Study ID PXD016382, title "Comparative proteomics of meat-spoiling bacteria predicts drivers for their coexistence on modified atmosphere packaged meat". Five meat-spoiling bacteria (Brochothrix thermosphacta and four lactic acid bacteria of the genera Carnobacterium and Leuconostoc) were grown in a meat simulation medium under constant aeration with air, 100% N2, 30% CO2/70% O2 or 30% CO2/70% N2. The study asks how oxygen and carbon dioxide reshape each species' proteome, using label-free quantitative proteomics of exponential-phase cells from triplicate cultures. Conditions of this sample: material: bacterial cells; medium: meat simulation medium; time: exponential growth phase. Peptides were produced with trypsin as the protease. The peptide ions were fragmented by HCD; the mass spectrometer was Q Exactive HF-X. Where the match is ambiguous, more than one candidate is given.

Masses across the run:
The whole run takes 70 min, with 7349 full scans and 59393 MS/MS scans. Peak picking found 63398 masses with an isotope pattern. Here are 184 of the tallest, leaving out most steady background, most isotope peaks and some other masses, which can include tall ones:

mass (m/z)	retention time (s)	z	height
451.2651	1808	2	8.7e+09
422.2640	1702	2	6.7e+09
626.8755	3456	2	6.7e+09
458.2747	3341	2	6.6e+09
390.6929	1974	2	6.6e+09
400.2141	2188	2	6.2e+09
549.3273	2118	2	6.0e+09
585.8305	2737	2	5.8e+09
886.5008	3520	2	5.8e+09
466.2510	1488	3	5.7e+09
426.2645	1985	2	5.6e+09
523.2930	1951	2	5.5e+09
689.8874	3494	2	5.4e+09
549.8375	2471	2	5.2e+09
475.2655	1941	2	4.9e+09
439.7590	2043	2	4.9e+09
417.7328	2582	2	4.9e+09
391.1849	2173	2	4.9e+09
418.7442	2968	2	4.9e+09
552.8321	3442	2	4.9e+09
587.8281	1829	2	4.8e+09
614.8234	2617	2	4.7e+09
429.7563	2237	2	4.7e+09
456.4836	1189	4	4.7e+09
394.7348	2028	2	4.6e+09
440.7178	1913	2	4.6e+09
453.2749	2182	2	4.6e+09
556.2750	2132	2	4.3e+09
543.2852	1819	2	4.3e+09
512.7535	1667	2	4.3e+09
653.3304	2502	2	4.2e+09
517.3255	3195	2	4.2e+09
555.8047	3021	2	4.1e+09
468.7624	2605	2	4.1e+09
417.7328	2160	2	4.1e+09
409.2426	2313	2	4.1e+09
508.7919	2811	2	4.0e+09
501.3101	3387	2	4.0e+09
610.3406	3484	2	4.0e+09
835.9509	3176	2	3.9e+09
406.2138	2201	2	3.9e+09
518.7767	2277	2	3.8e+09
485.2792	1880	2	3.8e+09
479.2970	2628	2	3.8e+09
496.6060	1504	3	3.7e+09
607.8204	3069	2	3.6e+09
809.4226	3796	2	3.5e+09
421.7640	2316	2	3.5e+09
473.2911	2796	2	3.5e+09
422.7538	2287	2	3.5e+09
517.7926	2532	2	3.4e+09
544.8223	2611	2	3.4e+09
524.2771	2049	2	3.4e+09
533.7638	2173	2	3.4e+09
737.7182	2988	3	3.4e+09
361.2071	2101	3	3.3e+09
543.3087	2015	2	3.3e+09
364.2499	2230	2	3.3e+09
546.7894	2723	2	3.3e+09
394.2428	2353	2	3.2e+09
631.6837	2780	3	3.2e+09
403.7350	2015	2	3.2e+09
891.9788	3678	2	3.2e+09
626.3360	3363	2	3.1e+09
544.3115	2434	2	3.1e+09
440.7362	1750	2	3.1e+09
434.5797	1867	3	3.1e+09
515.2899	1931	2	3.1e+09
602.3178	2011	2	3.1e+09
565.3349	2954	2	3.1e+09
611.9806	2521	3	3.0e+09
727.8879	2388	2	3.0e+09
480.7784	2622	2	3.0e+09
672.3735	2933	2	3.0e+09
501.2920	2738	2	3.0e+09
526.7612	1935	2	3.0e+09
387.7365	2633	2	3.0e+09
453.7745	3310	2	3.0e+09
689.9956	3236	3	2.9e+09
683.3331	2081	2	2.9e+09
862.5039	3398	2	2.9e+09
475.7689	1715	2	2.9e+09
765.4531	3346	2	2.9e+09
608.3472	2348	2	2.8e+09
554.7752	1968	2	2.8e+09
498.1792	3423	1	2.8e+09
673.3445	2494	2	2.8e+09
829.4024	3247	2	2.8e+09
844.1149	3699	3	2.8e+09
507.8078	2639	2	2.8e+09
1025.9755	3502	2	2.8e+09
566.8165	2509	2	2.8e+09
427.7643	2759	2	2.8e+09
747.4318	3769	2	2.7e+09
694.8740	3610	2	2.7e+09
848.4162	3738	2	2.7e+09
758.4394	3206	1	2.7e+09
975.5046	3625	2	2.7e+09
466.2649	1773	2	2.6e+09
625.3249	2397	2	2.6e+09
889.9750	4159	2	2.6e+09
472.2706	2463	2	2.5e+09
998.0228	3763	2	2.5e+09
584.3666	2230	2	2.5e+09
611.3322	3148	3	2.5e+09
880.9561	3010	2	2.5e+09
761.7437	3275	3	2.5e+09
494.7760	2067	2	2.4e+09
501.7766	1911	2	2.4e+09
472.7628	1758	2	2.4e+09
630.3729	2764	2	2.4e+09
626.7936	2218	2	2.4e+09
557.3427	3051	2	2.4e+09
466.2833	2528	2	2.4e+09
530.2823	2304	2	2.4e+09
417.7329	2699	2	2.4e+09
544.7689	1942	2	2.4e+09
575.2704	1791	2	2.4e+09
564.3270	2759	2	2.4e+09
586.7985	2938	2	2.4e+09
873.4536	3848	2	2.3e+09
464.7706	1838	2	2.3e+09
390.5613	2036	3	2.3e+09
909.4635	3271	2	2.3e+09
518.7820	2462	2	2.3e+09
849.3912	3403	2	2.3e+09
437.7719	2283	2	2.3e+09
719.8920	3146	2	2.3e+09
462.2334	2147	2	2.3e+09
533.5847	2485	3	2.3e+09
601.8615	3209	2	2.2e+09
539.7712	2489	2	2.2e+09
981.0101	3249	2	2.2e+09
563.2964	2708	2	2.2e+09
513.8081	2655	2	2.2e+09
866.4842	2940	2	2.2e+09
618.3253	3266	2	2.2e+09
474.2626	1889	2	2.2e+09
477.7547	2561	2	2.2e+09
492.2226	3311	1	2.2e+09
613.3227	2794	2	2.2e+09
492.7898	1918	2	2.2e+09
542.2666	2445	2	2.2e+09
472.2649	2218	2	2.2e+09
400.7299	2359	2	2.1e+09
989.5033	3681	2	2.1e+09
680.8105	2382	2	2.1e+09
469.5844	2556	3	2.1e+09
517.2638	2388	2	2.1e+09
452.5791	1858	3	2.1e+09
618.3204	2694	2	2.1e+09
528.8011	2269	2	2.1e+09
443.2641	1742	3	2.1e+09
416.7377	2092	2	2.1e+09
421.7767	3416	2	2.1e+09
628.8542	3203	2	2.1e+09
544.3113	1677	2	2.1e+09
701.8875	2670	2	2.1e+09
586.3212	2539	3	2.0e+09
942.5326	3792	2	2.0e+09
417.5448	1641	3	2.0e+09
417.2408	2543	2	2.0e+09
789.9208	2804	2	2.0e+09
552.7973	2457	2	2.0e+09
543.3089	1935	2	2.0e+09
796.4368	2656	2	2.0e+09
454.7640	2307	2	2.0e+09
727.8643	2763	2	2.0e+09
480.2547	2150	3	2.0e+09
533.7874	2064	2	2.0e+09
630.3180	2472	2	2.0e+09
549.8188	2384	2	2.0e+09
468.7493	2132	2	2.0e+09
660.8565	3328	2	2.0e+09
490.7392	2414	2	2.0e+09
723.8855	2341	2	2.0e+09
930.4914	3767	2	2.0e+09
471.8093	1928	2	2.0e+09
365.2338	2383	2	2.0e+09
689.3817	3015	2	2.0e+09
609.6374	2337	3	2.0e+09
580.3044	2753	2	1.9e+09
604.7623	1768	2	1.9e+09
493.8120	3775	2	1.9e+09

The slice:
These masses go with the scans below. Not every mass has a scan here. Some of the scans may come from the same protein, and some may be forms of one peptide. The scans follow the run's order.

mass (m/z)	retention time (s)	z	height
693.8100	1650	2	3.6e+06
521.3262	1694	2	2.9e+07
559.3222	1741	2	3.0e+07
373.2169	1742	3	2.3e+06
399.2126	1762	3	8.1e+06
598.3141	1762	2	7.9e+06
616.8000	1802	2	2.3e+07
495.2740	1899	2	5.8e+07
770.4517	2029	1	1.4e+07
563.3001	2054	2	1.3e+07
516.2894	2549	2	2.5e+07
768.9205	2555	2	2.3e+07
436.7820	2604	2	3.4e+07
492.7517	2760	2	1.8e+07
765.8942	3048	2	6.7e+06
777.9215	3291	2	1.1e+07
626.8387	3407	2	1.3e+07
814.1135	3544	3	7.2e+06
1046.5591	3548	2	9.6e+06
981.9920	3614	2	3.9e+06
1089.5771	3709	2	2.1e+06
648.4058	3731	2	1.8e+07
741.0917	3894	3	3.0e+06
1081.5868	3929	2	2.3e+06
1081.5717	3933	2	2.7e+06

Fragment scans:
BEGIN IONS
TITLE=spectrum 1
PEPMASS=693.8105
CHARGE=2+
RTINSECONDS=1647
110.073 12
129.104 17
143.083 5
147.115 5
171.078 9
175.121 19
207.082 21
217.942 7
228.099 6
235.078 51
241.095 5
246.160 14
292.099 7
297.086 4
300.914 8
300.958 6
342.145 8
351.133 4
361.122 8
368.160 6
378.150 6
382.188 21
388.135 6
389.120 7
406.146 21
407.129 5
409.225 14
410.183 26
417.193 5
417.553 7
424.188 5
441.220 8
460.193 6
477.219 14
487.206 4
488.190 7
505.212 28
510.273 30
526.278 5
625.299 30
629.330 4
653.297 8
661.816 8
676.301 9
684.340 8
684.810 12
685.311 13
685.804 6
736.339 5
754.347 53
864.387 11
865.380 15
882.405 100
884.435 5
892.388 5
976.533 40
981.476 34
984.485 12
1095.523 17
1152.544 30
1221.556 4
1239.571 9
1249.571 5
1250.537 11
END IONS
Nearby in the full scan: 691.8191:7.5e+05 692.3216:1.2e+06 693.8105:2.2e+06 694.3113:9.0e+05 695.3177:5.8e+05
Peak labels: 175.121 is y1 | 246.160 is y2 | 409.225 is y3 | 510.273 is y4 | 625.299 is y5 | 754.347 is y6 | 882.405 is y7 | 981.476 is y8 | 1095.523 is y9 | 1152.544 is y10 | 1239.571 is y11 | 235.078 is b2 | 292.099 is b3 | 406.146 is b4 | 505.212 is b5 | 736.339 is y6-H2O | 864.387 is y7-H2O | 865.380 is y7-NH3 | 1221.556 is y11-H2O | 171.078 is b2-CH4SO | 228.099 is b3-CH4SO | 342.145 is b4-CH4SO | 388.135 is b4-H2O | 389.120 is b4-NH3 | 487.206 is b5-H2O | 488.190 is b5-NH3 | 207.082 is a2 | 378.150 is a4 | 477.219 is a5 | 684.810 is p-H2O 2+ | 685.311 is p-H2O 2+ iso1
Likeliest peptide: M[Oxidation]SGNVQEDTYAR
How sure: 99%
Source protein: DNA polymerase III PolC-type (polC, A0A9Q3SYX5)

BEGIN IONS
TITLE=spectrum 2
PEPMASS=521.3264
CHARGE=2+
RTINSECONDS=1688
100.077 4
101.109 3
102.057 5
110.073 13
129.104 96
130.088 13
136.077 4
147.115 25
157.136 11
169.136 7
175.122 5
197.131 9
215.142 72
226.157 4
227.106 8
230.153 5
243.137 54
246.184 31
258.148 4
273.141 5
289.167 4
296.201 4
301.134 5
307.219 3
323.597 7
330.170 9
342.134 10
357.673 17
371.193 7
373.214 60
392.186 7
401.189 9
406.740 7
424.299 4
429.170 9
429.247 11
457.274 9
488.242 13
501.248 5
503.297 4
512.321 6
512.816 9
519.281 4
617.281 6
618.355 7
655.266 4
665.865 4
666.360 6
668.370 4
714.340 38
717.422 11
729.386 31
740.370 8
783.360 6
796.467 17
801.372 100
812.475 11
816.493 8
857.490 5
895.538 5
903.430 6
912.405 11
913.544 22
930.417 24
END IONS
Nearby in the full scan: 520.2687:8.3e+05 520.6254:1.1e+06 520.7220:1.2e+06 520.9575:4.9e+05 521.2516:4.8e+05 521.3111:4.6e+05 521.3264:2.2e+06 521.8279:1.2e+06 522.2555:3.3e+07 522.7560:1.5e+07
Peak labels: 147.115 is y1 | 246.184 is y2 | 519.281 is y5 | 618.355 is y6 | 717.422 is y7 | 816.493 is y8 | 913.544 is y9 | 457.274 is y9 2+ | 226.157 is b2 | 424.299 is b4 | 796.467 is b8 | 895.538 is b9 | 129.104 is y1-H2O | 130.088 is y1-NH3 | 307.219 is b3-H2O | 101.109 is a1 | 512.321 is p-H2O 2+ | 512.816 is p-NH3 2+
Likeliest peptide: KPVVVTGDVK
How sure: 99%
Source protein: DNA polymerase III PolC-type (polC, A0A9Q3SYX5)
Another precursor seems to contribute: IESPEDPEK, 2+, precursor 522.26. Ions: 243.137 is b2 | 330.170 is b3 | 373.214 is y3 | 488.242 is y4 | 617.281 is y5 | 714.340 is y6 | 801.372 is y7 | 930.417 is y8

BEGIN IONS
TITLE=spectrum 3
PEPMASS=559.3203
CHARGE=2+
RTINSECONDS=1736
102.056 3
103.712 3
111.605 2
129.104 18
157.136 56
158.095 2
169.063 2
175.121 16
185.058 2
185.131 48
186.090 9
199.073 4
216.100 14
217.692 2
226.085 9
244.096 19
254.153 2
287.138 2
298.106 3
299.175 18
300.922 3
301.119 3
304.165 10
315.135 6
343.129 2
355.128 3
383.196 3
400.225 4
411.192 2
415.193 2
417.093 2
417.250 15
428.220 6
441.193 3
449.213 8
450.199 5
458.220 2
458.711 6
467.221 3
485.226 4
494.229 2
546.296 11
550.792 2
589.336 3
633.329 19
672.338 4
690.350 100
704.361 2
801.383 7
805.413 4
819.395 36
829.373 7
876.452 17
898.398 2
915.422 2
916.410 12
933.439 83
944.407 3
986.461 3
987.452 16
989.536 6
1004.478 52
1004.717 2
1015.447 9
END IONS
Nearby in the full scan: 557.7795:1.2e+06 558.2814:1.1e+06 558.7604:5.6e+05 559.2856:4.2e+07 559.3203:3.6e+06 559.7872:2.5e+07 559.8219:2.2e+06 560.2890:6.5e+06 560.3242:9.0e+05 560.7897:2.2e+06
Peak labels: 175.121 is y1 | 589.336 is y5 | 704.361 is y6 | 805.413 is y7 | 876.452 is y8 | 989.536 is y9 | 158.095 is y1-NH3 | 102.056 is immonium E
Likeliest peptide: KIATDAEITR
How sure: 90%
Source protein: DNA polymerase III PolC-type (polC, A0A9Q3SYX5)
Another precursor seems to contribute: IANEGSEIER, 2+, precursor 559.29. Ions: 185.131 is b2 | 299.175 is b3 | 304.165 is y2 | 417.250 is y3 | 428.220 is b4 | 546.296 is y4 | 633.329 is y5 | 690.350 is y6 | 819.395 is y7 | 933.439 is y8 | 1004.478 is y9

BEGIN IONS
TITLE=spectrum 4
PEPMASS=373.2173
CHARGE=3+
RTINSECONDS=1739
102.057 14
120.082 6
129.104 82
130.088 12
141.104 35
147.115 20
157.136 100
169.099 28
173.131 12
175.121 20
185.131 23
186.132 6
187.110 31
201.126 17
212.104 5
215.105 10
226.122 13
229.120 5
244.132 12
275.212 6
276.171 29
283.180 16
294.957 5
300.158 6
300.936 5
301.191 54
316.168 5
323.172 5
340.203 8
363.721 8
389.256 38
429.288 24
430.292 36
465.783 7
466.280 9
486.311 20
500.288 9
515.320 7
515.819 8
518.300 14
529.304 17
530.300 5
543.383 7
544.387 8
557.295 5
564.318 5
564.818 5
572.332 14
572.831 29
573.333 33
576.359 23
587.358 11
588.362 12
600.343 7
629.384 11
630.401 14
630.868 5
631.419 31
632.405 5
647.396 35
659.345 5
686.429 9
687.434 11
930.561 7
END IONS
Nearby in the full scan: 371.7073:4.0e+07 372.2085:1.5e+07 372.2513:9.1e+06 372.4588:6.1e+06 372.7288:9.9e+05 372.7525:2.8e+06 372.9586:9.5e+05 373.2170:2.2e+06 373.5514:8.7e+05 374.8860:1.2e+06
Peak labels: 175.121 is y1 | 276.171 is y2 | 389.256 is y3 | 518.300 is y4 | 529.304 is b5 | 600.343 is b6 | 500.288 is y4-H2O | 102.057 is immonium E
Likeliest peptide: KIATDAEITR
How sure: 90%
Source protein: DNA polymerase III PolC-type (polC, A0A9Q3SYX5)

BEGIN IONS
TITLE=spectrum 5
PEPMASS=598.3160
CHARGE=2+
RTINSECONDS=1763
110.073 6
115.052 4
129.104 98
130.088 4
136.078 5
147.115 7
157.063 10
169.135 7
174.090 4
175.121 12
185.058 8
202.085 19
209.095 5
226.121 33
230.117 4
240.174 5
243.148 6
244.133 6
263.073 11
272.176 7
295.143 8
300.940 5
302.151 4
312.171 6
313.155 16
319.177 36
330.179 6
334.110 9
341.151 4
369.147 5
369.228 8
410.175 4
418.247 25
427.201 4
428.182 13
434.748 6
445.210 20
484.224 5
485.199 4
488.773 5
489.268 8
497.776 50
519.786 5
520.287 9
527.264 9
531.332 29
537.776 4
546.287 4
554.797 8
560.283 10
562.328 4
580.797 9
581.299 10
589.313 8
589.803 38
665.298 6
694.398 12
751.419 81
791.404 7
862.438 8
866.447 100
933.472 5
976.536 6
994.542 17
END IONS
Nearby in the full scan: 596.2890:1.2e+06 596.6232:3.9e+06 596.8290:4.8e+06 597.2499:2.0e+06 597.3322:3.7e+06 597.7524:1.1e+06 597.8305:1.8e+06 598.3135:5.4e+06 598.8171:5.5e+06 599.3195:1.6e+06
Peak labels: 175.121 is y1 | 319.177 is y3 | 418.247 is y4 | 531.332 is y5 | 694.398 is y6 | 751.419 is y7 | 866.447 is y8 | 994.542 is y9 | 497.776 is y9 2+ | 554.797 is y10 2+ | 202.085 is b2 | 330.179 is b3 | 445.210 is b4 | 665.298 is b6 | 302.151 is y3-NH3 | 976.536 is y9-H2O | 488.773 is y9-H2O 2+ | 489.268 is y9-NH3 2+ | 546.287 is y10-NH3 2+ | 185.058 is b2-NH3 | 312.171 is b3-H2O | 313.155 is b3-NH3 | 427.201 is b4-H2O | 428.182 is b4-NH3 | 484.224 is b5-H2O | 174.090 is a2 | 589.313 is p-H2O 2+ | 589.803 is p-NH3 2+ | 243.148 is internal NK | 244.133 is internal KD | 136.078 is immonium Y
Likeliest peptide: SNKDGYLVGSR
How sure: 99%
Source protein: DNA polymerase III PolC-type (polC, A0A9Q3SYX5)

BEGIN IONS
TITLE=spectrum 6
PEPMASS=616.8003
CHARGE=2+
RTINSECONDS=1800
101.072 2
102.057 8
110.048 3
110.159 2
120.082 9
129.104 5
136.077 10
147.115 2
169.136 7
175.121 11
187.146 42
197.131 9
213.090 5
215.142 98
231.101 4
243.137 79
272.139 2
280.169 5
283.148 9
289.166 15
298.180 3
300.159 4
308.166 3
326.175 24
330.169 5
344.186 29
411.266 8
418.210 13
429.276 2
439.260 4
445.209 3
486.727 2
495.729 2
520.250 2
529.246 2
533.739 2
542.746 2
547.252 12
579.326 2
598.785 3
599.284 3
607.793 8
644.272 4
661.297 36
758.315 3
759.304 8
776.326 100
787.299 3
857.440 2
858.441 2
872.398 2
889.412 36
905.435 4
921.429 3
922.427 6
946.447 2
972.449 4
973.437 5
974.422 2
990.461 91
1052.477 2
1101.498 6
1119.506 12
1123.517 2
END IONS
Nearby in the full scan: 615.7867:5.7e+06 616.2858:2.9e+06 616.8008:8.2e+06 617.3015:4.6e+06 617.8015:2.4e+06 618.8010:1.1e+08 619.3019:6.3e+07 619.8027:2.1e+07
Peak labels: 175.121 is y1 | 289.166 is y2 | 418.210 is y3 | 547.252 is y4 | 661.297 is y5 | 776.326 is y6 | 889.412 is y7 | 445.209 is y7 2+ | 990.461 is y8 | 495.729 is y8 2+ | 1119.506 is y9 | 243.137 is b2 | 344.186 is b3 | 272.139 is y2-NH3 | 529.246 is y4-H2O | 644.272 is y5-NH3 | 758.315 is y6-H2O | 759.304 is y6-NH3 | 972.449 is y8-H2O | 973.437 is y8-NH3 | 486.727 is y8-H2O 2+ | 1101.498 is y9-H2O | 326.175 is b3-H2O | 439.260 is b4-H2O | 215.142 is a2 | 607.793 is p-H2O 2+ | 213.090 is internal ET-H2O | 231.101 is internal ET | 330.169 is internal TID | 102.057 is immonium E
Likeliest peptide: LETIDNEENR
How sure: 99%
Source protein: DNA polymerase III PolC-type (polC, A0A9Q3SYX5)

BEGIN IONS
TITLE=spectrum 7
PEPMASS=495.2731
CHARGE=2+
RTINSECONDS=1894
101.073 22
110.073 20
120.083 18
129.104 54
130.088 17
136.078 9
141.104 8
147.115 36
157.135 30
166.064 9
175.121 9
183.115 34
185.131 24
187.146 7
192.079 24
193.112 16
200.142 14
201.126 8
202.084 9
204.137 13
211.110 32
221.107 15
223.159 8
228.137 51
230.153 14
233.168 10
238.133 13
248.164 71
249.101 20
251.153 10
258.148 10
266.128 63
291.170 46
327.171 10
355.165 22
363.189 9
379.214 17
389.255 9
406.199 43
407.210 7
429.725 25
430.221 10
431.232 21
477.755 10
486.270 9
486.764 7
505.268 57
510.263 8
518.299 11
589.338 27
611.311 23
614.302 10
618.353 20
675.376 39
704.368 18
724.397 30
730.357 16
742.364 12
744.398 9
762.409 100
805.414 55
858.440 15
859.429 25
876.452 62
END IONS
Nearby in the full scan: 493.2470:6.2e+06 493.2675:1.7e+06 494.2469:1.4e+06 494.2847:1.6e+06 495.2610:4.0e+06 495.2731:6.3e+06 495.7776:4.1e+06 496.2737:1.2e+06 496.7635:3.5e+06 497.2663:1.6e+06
Against scan 3, the neutral mass is about 128.09 Da lighter. Recurring here: scan 3's y1, y5, y6, y7 and y8.
Peak labels: 175.121 is y1 | 389.255 is y3 | 518.299 is y4 | 589.338 is y5 | 704.368 is y6 | 805.414 is y7 | 876.452 is y8 | 185.131 is b2 | 858.440 is y8-H2O | 859.429 is y8-NH3 | 429.725 is y8-H2O 2+ | 430.221 is y8-NH3 2+ | 157.135 is a2 | 486.270 is p-H2O 2+ | 486.764 is p-NH3 2+
Likeliest peptide: IATDAEITR
How sure: 99%
Source protein: DNA polymerase III PolC-type (polC, A0A9Q3SYX5)

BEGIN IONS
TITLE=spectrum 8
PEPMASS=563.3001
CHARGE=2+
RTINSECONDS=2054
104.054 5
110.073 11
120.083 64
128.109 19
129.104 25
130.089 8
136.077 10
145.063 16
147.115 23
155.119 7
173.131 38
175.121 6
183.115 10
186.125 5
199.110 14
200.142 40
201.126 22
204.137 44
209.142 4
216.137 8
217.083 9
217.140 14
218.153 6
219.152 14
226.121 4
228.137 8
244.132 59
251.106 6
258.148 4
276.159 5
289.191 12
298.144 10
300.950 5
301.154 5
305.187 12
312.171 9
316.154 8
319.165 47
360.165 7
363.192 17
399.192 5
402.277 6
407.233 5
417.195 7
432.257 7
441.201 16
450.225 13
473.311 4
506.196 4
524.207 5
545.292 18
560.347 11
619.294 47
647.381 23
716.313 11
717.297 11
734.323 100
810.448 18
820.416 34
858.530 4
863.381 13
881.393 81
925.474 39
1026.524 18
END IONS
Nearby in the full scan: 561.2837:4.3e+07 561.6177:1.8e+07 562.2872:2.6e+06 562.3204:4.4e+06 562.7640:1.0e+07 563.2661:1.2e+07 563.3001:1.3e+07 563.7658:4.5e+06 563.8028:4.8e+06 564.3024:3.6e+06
Peak labels: 147.115 is y1 | 218.153 is y2 | 289.191 is y3 | 402.277 is y4 | 473.311 is y5 | 560.347 is y6 | 647.381 is y7 | 810.448 is y8 | 925.474 is y9 | 1026.524 is y10 | 201.126 is b2 | 316.154 is b3 | 129.104 is y1-H2O | 130.089 is y1-NH3 | 200.142 is y2-H2O | 183.115 is b2-H2O | 298.144 is b3-H2O | 173.131 is a2 | 136.077 is immonium Y
Likeliest peptide: VTDYSSAIAAK
How sure: 99%
Source protein: DNA polymerase III PolC-type (polC, A0A9Q3SYX5)

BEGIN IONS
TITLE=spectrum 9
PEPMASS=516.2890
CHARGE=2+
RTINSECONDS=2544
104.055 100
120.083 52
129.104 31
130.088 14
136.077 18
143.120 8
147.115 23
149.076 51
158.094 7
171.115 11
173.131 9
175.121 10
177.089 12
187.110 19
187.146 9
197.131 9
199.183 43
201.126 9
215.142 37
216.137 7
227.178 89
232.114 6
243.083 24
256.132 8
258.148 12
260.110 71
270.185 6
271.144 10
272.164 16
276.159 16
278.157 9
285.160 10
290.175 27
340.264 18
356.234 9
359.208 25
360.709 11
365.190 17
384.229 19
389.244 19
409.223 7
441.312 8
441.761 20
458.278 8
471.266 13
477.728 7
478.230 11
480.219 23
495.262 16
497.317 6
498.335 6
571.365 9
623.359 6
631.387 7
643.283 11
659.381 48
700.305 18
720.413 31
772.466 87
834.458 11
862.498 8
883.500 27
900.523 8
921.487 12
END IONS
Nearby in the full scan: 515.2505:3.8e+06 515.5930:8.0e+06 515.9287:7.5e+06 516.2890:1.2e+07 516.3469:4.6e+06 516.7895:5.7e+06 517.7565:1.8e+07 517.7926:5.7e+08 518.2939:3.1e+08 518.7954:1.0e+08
Peak labels: 147.115 is y1 | 276.159 is y2 | 389.244 is y3 | 659.381 is y6 | 772.466 is y7 | 900.523 is y8 | 260.110 is b2 | 129.104 is y1-H2O | 130.088 is y1-NH3 | 258.148 is y2-H2O | 883.500 is y8-NH3 | 441.761 is y8-H2O 2+ | 243.083 is b2-NH3 | 232.114 is a2 | 271.144 is internal GNV | 285.160 is internal LGN | 384.229 is internal LGNV | 104.055 is immonium M
Likeliest peptide: MQLGNVIEK
How sure: 99%
Source protein: DNA polymerase III PolC-type (polC, A0A9Q3SYX5)

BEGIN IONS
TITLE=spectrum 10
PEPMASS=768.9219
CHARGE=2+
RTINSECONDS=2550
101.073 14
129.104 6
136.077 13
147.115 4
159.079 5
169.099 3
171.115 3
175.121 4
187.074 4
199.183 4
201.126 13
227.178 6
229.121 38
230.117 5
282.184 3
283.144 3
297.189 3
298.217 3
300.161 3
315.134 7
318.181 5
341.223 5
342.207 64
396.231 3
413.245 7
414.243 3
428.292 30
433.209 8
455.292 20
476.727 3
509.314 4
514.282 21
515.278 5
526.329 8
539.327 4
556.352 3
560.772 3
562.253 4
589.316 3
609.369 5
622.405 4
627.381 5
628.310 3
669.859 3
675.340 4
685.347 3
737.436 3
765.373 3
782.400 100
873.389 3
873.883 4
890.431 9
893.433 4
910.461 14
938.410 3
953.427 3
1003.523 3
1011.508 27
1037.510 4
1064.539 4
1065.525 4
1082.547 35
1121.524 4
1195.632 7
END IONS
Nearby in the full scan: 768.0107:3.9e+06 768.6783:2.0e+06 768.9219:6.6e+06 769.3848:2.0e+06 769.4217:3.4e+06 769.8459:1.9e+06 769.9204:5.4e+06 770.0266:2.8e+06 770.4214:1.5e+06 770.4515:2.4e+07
Peak labels: 175.121 is y1 | 514.282 is y4 | 685.347 is y6 | 782.400 is y7 | 910.461 is y8 | 1011.508 is y9 | 1082.547 is y10 | 1195.632 is y11 | 229.121 is b2 | 342.207 is b3 | 455.292 is b4 | 526.329 is b5 | 627.381 is b6 | 765.373 is y7-NH3 | 893.433 is y8-NH3 | 1064.539 is y10-H2O | 1065.525 is y10-NH3 | 589.316 is y11-H2O 2+ | 609.369 is b6-H2O | 737.436 is b7-H2O | 201.126 is a2 | 199.183 is internal IL-CO | 227.178 is internal IL | 230.117 is internal TQ | 283.144 is internal QPG | 298.217 is internal LIA | 414.243 is internal IATQ | 101.073 is immonium Q
Likeliest peptide: DILIATQPGNPQNR
How sure: 99%
Source protein: DNA polymerase III PolC-type (polC, A0A9Q3SYX5)

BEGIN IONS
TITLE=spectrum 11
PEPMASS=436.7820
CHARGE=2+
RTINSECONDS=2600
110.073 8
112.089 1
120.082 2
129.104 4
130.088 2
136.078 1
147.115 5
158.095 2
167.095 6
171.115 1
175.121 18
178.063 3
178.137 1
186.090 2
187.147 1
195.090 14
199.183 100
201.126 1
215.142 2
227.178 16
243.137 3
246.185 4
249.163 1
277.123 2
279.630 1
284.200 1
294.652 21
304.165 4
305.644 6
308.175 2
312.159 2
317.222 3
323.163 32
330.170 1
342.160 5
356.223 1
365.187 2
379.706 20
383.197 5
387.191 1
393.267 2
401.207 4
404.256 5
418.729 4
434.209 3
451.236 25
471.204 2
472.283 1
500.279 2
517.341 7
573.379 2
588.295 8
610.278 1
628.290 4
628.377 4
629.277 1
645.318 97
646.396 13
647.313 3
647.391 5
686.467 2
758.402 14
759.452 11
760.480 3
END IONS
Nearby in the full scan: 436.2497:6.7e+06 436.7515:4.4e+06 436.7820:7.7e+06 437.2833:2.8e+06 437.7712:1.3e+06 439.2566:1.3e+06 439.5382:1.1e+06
Peak labels: 147.115 is y1 | 246.185 is y2 | 317.222 is y3 | 404.256 is y4 | 517.341 is y5 | 227.178 is b2 | 356.223 is b3 | 129.104 is y1-H2O | 130.088 is y1-NH3 | 628.377 is y6-H2O | 199.183 is a2 | 312.159 is internal ELS-H2O | 330.170 is internal ELS | 401.207 is internal ELSA
Likeliest peptide: IIELSAVK
How sure: 99%
Source protein: DNA polymerase III PolC-type (polC, A0A9Q3SYX5)

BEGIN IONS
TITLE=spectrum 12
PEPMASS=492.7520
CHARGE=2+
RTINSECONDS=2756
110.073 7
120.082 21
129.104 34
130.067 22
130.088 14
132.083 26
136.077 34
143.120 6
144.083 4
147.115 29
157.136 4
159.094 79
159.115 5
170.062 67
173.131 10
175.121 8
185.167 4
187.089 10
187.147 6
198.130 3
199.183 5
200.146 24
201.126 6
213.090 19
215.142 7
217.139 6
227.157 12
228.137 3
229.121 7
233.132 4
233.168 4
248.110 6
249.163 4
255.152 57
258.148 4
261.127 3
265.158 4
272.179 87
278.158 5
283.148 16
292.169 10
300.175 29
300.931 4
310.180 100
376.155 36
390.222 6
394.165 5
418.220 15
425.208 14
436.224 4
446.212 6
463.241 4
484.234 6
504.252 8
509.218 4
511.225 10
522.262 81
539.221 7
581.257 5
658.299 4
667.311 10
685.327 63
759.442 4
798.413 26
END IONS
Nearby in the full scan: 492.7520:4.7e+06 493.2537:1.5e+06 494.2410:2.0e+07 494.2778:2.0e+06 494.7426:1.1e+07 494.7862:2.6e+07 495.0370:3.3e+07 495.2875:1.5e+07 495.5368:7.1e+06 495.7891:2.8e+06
Peak labels: 147.115 is y1 | 310.180 is y2 | 425.208 is y3 | 522.262 is y4 | 685.327 is y5 | 798.413 is y6 | 300.175 is b2 | 463.241 is b3 | 129.104 is y1-H2O | 130.088 is y1-NH3 | 292.169 is y2-H2O | 504.252 is y4-H2O | 667.311 is y5-H2O | 272.179 is a2 | 484.234 is p-NH3 2+ | 213.090 is internal PD | 233.132 is internal YP-CO | 261.127 is internal YP | 376.155 is internal YPD | 539.221 is internal YPDY | 136.077 is immonium Y | 159.094 is immonium W
Likeliest peptide: WLYPDYK
How sure: 99%
Source protein: DNA polymerase III PolC-type (polC, A0A9Q3SYX5)

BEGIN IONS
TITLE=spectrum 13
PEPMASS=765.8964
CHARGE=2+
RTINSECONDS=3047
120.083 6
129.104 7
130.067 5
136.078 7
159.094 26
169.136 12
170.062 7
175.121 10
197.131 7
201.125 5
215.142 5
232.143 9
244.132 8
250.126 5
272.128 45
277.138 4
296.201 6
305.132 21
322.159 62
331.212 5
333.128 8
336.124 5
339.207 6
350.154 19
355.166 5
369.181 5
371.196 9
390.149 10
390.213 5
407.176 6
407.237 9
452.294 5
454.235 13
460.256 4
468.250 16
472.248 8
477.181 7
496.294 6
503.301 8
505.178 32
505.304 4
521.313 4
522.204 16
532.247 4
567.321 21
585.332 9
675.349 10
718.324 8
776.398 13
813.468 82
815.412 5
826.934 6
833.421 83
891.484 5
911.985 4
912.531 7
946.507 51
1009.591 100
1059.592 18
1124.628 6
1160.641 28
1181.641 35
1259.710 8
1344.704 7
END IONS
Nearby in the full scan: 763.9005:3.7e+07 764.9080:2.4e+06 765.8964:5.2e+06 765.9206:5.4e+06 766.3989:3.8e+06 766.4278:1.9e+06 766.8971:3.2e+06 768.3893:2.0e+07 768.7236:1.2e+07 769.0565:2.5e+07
Peak labels: 175.121 is y1 | 390.213 is y3 | 503.301 is y4 | 813.468 is y7 | 407.237 is y7 2+ | 912.531 is y8 | 1009.591 is y9 | 505.304 is y9 2+ | 1124.628 is y10 | 1181.641 is y11 | 1344.704 is y12 | 350.154 is b2 | 407.176 is b3 | 522.204 is b4 | 718.324 is b6 | 496.294 is y9-H2O 2+ | 322.159 is a2 | 169.136 is internal PV-CO | 197.131 is internal PV | 336.124 is internal YGD | 369.181 is internal GDPV | 136.078 is immonium Y | 159.094 is immonium W
Likeliest peptide: WYGDPVPNVIQSR
How sure: 99%
Source protein: DNA polymerase III PolC-type (polC, A0A9Q3SYX5)

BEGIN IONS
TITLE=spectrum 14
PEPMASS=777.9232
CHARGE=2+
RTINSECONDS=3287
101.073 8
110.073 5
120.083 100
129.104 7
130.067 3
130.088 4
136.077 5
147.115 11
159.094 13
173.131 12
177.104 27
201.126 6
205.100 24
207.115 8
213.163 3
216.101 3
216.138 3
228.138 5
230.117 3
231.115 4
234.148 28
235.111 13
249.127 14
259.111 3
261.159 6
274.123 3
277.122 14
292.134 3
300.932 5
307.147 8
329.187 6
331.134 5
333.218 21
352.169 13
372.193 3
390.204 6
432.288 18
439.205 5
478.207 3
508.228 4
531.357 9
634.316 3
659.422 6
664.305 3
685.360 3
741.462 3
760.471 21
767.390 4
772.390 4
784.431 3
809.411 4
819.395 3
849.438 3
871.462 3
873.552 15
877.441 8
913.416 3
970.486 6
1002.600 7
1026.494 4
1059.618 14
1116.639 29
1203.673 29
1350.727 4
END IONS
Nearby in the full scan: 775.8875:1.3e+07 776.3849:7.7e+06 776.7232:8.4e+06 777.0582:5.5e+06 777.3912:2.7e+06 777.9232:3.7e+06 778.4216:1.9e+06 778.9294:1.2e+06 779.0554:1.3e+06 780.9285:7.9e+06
Peak labels: 147.115 is y1 | 234.148 is y2 | 333.218 is y3 | 432.288 is y4 | 531.357 is y5 | 659.422 is y6 | 760.471 is y7 | 873.552 is y8 | 1002.600 is y9 | 1059.618 is y10 | 1116.639 is y11 | 1203.673 is y12 | 205.100 is b2 | 352.169 is b3 | 439.205 is b4 | 129.104 is y1-H2O | 130.088 is y1-NH3 | 216.138 is y2-H2O | 177.104 is a2 | 207.115 is internal FS-CO | 228.138 is internal QV | 230.117 is internal TQ | 235.111 is internal FS | 274.123 is internal FSG-H2O | 292.134 is internal FSG | 329.187 is internal TQV | 101.073 is immonium Q | 120.083 is immonium F
Likeliest peptide: GFFSGGELTQVVVSK
How sure: 99%
Source protein: DNA polymerase III PolC-type (polC, A0A9Q3SYX5)

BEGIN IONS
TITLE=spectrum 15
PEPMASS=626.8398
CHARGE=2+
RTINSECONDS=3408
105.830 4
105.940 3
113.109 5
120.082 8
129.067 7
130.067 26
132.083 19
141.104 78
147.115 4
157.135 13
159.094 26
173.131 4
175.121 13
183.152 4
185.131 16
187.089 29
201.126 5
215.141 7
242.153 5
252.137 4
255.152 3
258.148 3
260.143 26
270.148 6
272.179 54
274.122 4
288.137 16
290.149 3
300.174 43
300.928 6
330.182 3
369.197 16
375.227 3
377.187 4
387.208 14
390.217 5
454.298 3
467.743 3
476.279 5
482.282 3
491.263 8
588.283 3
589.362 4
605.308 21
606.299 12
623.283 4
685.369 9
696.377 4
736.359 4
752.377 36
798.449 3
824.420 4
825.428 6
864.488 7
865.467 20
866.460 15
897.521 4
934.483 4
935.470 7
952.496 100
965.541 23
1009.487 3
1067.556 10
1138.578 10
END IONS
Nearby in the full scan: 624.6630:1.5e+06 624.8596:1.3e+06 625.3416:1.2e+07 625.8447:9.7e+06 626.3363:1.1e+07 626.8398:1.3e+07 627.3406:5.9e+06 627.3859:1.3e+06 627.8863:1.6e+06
Peak labels: 175.121 is y1 | 390.217 is y3 | 491.263 is y4 | 605.308 is y5 | 752.377 is y6 | 865.467 is y7 | 952.496 is y8 | 1138.578 is y9 | 300.174 is b2 | 387.208 is b3 | 588.283 is y5-NH3 | 934.483 is y8-H2O | 935.470 is y8-NH3 | 467.743 is y8-H2O 2+ | 369.197 is b3-H2O | 482.282 is b4-H2O | 272.179 is a2 | 173.131 is internal SL-CO | 201.126 is internal SL | 274.122 is internal WS | 120.082 is immonium F | 159.094 is immonium W
Likeliest peptide: LWSLFNTTNR via the M+1 peak
How sure: 90%
Source protein: Phosphoketolase family protein (C122C_1576, A0A9Q3SWF7)

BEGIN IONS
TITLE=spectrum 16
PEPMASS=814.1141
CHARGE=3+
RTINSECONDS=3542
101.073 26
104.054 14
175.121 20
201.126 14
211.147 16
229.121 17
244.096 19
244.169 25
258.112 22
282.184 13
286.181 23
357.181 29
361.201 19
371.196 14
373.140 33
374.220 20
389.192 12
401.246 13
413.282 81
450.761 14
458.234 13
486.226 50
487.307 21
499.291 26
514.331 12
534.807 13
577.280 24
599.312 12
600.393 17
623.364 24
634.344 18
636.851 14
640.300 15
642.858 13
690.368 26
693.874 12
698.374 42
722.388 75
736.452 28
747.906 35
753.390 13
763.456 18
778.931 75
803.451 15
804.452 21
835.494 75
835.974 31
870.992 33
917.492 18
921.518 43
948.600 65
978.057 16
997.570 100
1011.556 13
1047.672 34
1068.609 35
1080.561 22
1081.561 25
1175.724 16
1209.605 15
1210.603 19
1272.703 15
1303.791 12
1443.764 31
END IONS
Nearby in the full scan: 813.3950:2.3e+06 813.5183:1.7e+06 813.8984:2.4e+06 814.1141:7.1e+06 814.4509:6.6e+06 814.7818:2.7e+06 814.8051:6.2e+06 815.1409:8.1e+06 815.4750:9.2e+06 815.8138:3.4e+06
Peak labels: 175.121 is y1 | 374.220 is y3 | 487.307 is y4 | 600.393 is y5 | 763.456 is y6 | 450.761 is y7 2+ | 499.291 is y8 2+ | 1068.609 is y9 | 534.807 is y9 2+ | 1272.703 is y11 | 636.851 is y11 2+ | 693.874 is y12 2+ | 722.388 is y13 2+ | 778.931 is y14 2+ | 870.992 is y16 2+ | 921.518 is y17 2+ | 978.057 is y18 2+ | 229.121 is b2 | 357.181 is b3 | 486.226 is b4 | 599.312 is b5 | 997.570 is b9 | 1443.764 is b14 | 753.390 is b7-H2O | 201.126 is a2 | 458.234 is a4 | 244.096 is internal DQ | 258.112 is internal QE | 286.181 is internal LTA | 371.196 is internal QEL | 373.140 is internal DQE | 101.073 is immonium Q
Likeliest peptide: IDQELTAIIGNGFAPHYIIAQR
How sure: 99%
Source protein: DNA polymerase III PolC-type (polC, A0A9Q3SYX5)

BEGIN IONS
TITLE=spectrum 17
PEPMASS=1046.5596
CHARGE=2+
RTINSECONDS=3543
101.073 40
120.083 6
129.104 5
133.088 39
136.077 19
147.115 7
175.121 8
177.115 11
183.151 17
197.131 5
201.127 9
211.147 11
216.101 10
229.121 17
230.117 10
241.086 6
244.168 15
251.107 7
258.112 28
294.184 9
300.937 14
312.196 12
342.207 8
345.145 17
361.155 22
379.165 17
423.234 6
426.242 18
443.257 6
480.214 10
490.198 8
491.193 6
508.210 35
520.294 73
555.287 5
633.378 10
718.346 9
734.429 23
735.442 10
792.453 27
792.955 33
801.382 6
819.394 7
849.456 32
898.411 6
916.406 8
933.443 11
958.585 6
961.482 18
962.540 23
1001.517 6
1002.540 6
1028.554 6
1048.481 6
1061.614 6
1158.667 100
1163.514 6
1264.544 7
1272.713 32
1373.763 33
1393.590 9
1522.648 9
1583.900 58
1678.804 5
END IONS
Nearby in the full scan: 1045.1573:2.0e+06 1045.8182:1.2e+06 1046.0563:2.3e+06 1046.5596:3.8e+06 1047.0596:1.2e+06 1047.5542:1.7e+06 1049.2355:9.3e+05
Peak labels: 175.121 is y1 | 520.294 is y4 | 633.378 is y5 | 734.429 is y6 | 849.456 is y7 | 962.540 is y8 | 1061.614 is y9 | 1158.667 is y10 | 1272.713 is y11 | 1373.763 is y12 | 1583.900 is y14 | 792.453 is y14 2+ | 251.107 is b2 | 379.165 is b3 | 508.210 is b4 | 718.346 is b6 | 819.394 is b7 | 933.443 is b8 | 361.155 is b3-H2O | 490.198 is b4-H2O | 801.382 is b7-H2O | 480.214 is a4 | 183.151 is internal PI-CO | 197.131 is internal PV | 201.127 is internal ID-CO | 211.147 is internal PI | 216.101 is internal SQ | 229.121 is internal ID | 230.117 is internal QE-CO | 258.112 is internal QE | 294.184 is internal PIT-H2O | 312.196 is internal PIT | 345.145 is internal SQE | 426.242 is internal PITN | 443.257 is internal IDTL | 101.073 is immonium Q | 120.083 is immonium F | 136.077 is immonium Y | 792.955 is y14 2+ iso1
Likeliest peptide: YSQEPITNPVIDTLPFTR via the M+1 peak
How sure: 99%
Source protein: DNA polymerase III PolC-type (polC, A0A9Q3SYX5)

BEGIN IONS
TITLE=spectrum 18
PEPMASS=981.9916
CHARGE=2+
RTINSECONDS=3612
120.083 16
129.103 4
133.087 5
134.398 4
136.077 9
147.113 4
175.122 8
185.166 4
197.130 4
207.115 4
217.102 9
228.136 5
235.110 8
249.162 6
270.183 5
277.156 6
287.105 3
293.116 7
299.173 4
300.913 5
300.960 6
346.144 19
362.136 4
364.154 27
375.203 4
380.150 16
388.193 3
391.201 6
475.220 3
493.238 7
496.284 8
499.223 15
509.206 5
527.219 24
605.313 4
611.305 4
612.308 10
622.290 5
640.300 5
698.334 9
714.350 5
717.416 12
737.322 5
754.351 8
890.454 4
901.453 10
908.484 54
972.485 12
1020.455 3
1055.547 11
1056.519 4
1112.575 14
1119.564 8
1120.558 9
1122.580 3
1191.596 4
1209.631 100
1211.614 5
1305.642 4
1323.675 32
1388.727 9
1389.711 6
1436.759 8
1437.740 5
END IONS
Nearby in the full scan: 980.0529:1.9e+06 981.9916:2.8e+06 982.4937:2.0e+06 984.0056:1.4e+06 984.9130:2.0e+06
Peak labels: 147.113 is y1 | 496.284 is y4 | 611.305 is y5 | 698.334 is y6 | 908.484 is y8 | 1055.547 is y9 | 1112.575 is y10 | 1209.631 is y11 | 605.313 is y11 2+ | 1323.675 is y12 | 1436.759 is y13 | 235.110 is b2 | 364.154 is b3 | 527.219 is b4 | 640.300 is b5 | 754.351 is b6 | 129.103 is y1-H2O | 890.454 is y8-H2O | 1191.596 is y11-H2O | 1305.642 is y12-H2O | 217.102 is b2-H2O | 346.144 is b3-H2O | 509.206 is b4-H2O | 622.290 is b5-H2O | 737.322 is b6-NH3 | 207.115 is a2 | 499.223 is a4 | 612.308 is a5 | 228.136 is internal IN | 249.162 is internal YI-CO | 277.156 is internal YI | 293.116 is internal EY | 362.136 is internal SEY-H2O | 380.150 is internal SEY | 391.201 is internal YIN | 493.238 is internal SEYI | 120.083 is immonium F | 136.077 is immonium Y
Likeliest peptide: FSEYINPGFPLSDFTTK
How sure: 99%
Source protein: DNA polymerase III PolC-type (polC, A0A9Q3SYX5)

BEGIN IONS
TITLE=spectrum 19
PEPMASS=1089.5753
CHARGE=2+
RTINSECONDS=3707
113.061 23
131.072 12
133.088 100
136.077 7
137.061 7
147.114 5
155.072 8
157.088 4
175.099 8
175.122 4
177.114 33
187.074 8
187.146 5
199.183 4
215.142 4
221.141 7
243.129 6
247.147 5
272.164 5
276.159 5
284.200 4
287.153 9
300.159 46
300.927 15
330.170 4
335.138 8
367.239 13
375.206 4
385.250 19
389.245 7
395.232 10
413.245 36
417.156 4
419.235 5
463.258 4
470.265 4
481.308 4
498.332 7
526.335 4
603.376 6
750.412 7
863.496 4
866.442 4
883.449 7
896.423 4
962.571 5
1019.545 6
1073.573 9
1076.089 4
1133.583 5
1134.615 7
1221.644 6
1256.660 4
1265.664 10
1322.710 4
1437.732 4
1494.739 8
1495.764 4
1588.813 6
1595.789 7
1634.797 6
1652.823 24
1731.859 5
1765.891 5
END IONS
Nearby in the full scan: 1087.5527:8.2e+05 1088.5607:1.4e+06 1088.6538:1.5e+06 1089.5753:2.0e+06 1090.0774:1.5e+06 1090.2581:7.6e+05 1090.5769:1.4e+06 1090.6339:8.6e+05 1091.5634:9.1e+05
Peak labels: 147.114 is y1 | 276.159 is y2 | 389.245 is y3 | 603.376 is y5 | 750.412 is y6 | 863.496 is y7 | 962.571 is y8 | 1134.615 is y10 | 1221.644 is y11 | 1322.710 is y12 | 1437.732 is y13 | 1494.739 is y14 | 1595.789 is y15 | 1652.823 is y16 | 1765.891 is y17 | 883.449 is y17 2+ | 187.074 is b2 | 300.159 is b3 | 413.245 is b4 | 526.335 is b5 | 1588.813 is y16-CH4SO | 1634.797 is y16-H2O | 395.232 is b4-H2O | 272.164 is a3 | 385.250 is a4 | 498.332 is a5 | 284.200 is internal GLI
Likeliest peptide: EGLIIGTGDTSGDVIM[Oxidation]TLIEK
How sure: 99%
Source protein: DNA polymerase III PolC-type (polC, A0A9Q3SYX5)

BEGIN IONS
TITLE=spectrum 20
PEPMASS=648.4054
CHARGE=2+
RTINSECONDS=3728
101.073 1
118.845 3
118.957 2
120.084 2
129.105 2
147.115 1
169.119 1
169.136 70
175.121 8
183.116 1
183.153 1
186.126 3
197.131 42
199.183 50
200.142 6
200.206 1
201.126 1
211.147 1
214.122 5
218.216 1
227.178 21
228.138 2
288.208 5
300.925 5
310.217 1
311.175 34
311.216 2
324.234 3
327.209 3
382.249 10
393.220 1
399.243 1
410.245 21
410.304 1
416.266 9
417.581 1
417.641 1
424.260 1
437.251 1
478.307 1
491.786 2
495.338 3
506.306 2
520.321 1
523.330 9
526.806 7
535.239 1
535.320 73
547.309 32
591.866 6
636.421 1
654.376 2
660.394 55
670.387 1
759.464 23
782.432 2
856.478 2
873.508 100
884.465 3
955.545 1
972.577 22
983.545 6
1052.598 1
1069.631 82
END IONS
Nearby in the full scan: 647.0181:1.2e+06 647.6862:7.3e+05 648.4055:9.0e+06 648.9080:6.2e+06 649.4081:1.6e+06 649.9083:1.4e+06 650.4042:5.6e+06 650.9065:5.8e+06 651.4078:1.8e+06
Peak labels: 175.121 is y1 | 288.208 is y2 | 416.266 is y3 | 547.309 is y4 | 660.394 is y5 | 759.464 is y6 | 873.508 is y7 | 972.577 is y8 | 1069.631 is y9 | 535.320 is y9 2+ | 591.866 is y10 2+ | 227.178 is b2 | 324.234 is b3 | 636.421 is b6 | 399.243 is y3-NH3 | 856.478 is y7-NH3 | 955.545 is y8-NH3 | 1052.598 is y9-NH3 | 526.806 is y9-NH3 2+ | 520.321 is b5-NH3 | 199.183 is a2 | 169.136 is internal PV-CO | 183.153 is internal LP-CO | 186.126 is internal VN-CO | 197.131 is internal PV | 211.147 is internal LP | 214.122 is internal VN | 310.217 is internal LPV | 311.175 is internal PVN | 327.209 is internal NVL | 410.245 is internal PVNV | 424.260 is internal LPVN | 523.330 is internal PVNVL | 654.376 is internal PVNVLM | 101.073 is immonium Q
Likeliest peptide: ILPVNVLMQLR
How sure: 99%
Source protein: DNA polymerase III PolC-type (polC, A0A9Q3SYX5)

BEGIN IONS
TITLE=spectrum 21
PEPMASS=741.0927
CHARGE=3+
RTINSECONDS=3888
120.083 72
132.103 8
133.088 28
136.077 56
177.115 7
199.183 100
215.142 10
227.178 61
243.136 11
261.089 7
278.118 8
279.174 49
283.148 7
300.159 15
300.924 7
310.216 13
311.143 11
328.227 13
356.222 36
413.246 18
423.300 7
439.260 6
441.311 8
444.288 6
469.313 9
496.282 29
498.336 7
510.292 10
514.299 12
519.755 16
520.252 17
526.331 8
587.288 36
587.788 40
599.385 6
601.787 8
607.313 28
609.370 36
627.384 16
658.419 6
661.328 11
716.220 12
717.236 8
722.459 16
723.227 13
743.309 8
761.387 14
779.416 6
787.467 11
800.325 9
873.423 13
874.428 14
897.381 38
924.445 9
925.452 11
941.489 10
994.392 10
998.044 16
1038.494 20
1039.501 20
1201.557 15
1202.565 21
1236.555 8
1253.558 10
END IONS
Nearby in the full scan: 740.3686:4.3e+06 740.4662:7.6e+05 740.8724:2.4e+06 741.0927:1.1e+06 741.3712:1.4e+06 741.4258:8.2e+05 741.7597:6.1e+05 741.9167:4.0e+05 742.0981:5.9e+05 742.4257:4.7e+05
Peak labels: 444.288 is y4 | 658.419 is y6 | 787.467 is y7 | 998.044 is y18 2+ | 227.178 is b2 | 199.183 is a2
Likeliest peptide: LIIDNTHVVANMLETISPLK
How sure: 55%
Source protein: DNA polymerase III PolC-type (polC, A0A9Q3SYX5), if the peptide is right

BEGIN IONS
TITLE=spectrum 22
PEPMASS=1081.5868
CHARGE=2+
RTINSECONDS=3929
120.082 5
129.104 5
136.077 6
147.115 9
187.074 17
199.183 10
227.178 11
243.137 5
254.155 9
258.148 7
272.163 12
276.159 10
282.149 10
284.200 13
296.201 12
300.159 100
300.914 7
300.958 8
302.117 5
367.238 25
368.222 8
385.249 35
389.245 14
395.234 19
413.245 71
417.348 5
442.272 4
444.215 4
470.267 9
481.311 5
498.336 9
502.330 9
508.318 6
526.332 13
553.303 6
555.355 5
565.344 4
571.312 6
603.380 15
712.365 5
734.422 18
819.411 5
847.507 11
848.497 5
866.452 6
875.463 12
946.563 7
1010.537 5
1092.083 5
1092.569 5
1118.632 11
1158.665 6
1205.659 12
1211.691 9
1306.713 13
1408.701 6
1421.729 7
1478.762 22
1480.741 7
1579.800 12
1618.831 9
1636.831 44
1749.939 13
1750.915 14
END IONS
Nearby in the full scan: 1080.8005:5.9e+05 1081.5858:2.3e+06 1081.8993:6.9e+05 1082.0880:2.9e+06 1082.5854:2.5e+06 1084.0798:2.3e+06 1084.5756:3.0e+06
Compared with scan 19, this peptide measures about 15.98 Da lighter. The peaks in common include that scan's b2, b3, b4, b5, y1, y2, y3 and y5. Shifted by that mass: that scan's y6 to 734.422, y7 to 847.507, y10 to 1118.632, y11 to 1205.659, y12 to 1306.713.
Peak labels: 147.115 is y1 | 276.159 is y2 | 389.245 is y3 | 502.330 is y4 | 603.380 is y5 | 734.422 is y6 | 847.507 is y7 | 1118.632 is y10 | 1205.659 is y11 | 1306.713 is y12 | 1421.729 is y13 | 1478.762 is y14 | 1579.800 is y15 | 1636.831 is y16 | 875.463 is y17 2+ | 187.074 is b2 | 300.159 is b3 | 413.245 is b4 | 526.332 is b5 | 129.104 is y1-H2O | 258.148 is y2-H2O | 1618.831 is y16-H2O | 866.452 is y17-H2O 2+ | 282.149 is b3-H2O | 395.234 is b4-H2O | 508.318 is b5-H2O | 565.344 is b6-H2O | 272.163 is a3 | 385.249 is a4 | 498.336 is a5 | 199.183 is internal LI-CO | 227.178 is internal LI | 243.137 is internal IE | 284.200 is internal GLI
Likeliest peptide: EGLIIGTGDTSGDVIMTLIEK
How sure: 90%
Source protein: DNA polymerase III PolC-type (polC, A0A9Q3SYX5)

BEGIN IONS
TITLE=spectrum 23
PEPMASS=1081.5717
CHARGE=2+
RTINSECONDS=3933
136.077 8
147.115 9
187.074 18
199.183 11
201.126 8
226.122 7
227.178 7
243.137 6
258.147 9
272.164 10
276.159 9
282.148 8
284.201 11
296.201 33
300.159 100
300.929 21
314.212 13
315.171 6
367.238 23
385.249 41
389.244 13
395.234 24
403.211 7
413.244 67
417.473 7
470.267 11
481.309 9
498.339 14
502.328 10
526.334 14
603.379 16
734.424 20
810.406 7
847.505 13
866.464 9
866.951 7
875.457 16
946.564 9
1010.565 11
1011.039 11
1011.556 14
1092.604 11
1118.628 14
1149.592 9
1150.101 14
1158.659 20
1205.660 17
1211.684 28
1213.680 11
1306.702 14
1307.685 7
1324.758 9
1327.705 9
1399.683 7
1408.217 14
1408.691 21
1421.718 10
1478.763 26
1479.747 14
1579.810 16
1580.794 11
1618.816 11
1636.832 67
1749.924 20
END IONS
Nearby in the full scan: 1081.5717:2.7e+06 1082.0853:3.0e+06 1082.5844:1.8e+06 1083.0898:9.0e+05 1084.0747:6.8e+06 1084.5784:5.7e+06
The same precursor as scan 22 and at about the same time. Shared peaks include scan 22's y7, y10, y11, y12, y14, y15, y16 and y17 2+.
Peak labels: 147.115 is y1 | 276.159 is y2 | 389.244 is y3 | 502.328 is y4 | 603.379 is y5 | 734.424 is y6 | 847.505 is y7 | 1118.628 is y10 | 1205.660 is y11 | 1306.702 is y12 | 1478.763 is y14 | 1579.810 is y15 | 1636.832 is y16 | 1749.924 is y17 | 875.457 is y17 2+ | 187.074 is b2 | 300.159 is b3 | 413.244 is b4 | 526.334 is b5 | 258.147 is y2-H2O | 1618.816 is y16-H2O | 810.406 is y16-NH3 2+ | 866.464 is y17-H2O 2+ | 866.951 is y17-NH3 2+ | 282.148 is b3-H2O | 395.234 is b4-H2O | 272.164 is a3 | 385.249 is a4 | 199.183 is internal LI-CO | 227.178 is internal LI | 243.137 is internal IE | 284.201 is internal GLI
Likeliest peptide: EGLIIGTGDTSGDVIMTLIEK
How sure: 90%
Source protein: DNA polymerase III PolC-type (polC, A0A9Q3SYX5)

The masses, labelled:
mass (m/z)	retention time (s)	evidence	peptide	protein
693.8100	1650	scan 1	M[Oxidation]SGNVQEDTYAR	polC
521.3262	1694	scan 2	KPVVVTGDVK	polC
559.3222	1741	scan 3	KIATDAEITR	polC
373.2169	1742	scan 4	KIATDAEITR	polC
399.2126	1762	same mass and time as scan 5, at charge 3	SNKDGYLVGSR	polC
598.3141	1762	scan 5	SNKDGYLVGSR	polC
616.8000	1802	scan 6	LETIDNEENR	polC
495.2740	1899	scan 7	IATDAEITR	polC
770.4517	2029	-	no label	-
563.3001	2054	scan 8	VTDYSSAIAAK	polC
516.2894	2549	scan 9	MQLGNVIEK	polC
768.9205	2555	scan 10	DILIATQPGNPQNR	polC
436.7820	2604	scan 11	IIELSAVK	polC
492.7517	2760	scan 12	WLYPDYK	polC
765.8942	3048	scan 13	WYGDPVPNVIQSR	polC
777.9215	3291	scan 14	GFFSGGELTQVVVSK	polC
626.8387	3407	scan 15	LWSLFNTTNR via the M+1 peak	Phosphoketolase family protein (A0A9Q3SWF7)
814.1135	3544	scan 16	IDQELTAIIGNGFAPHYIIAQR	polC
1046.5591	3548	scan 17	YSQEPITNPVIDTLPFTR via the M+1 peak	polC
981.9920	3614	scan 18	FSEYINPGFPLSDFTTK	polC
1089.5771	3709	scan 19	EGLIIGTGDTSGDVIM[Oxidation]TLIEK	polC
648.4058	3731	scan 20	ILPVNVLMQLR	polC
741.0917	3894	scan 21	LIIDNTHVVANMLETISPLK (uncertain)	polC, if the peptide is right
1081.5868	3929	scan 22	EGLIIGTGDTSGDVIMTLIEK	polC
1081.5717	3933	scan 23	EGLIIGTGDTSGDVIMTLIEK	polC

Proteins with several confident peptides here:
- Scans 1, 2, 3, 4, 5, 6, 7, 8, 9, 10, 11, 12, 13, 14, 16, 17, 18, 19, 20, 22 and 23: 18 peptides of DNA polymerase III PolC-type (polC, A0A9Q3SYX5). These scans cover residues 24-38, 52-62, 214-233, 259-269, 292-303, 436-469, 519-543, 653-673, 727-736, 747-760, 834-868 and 873-883 of its 1437 residues. Scan 21 may belong here too.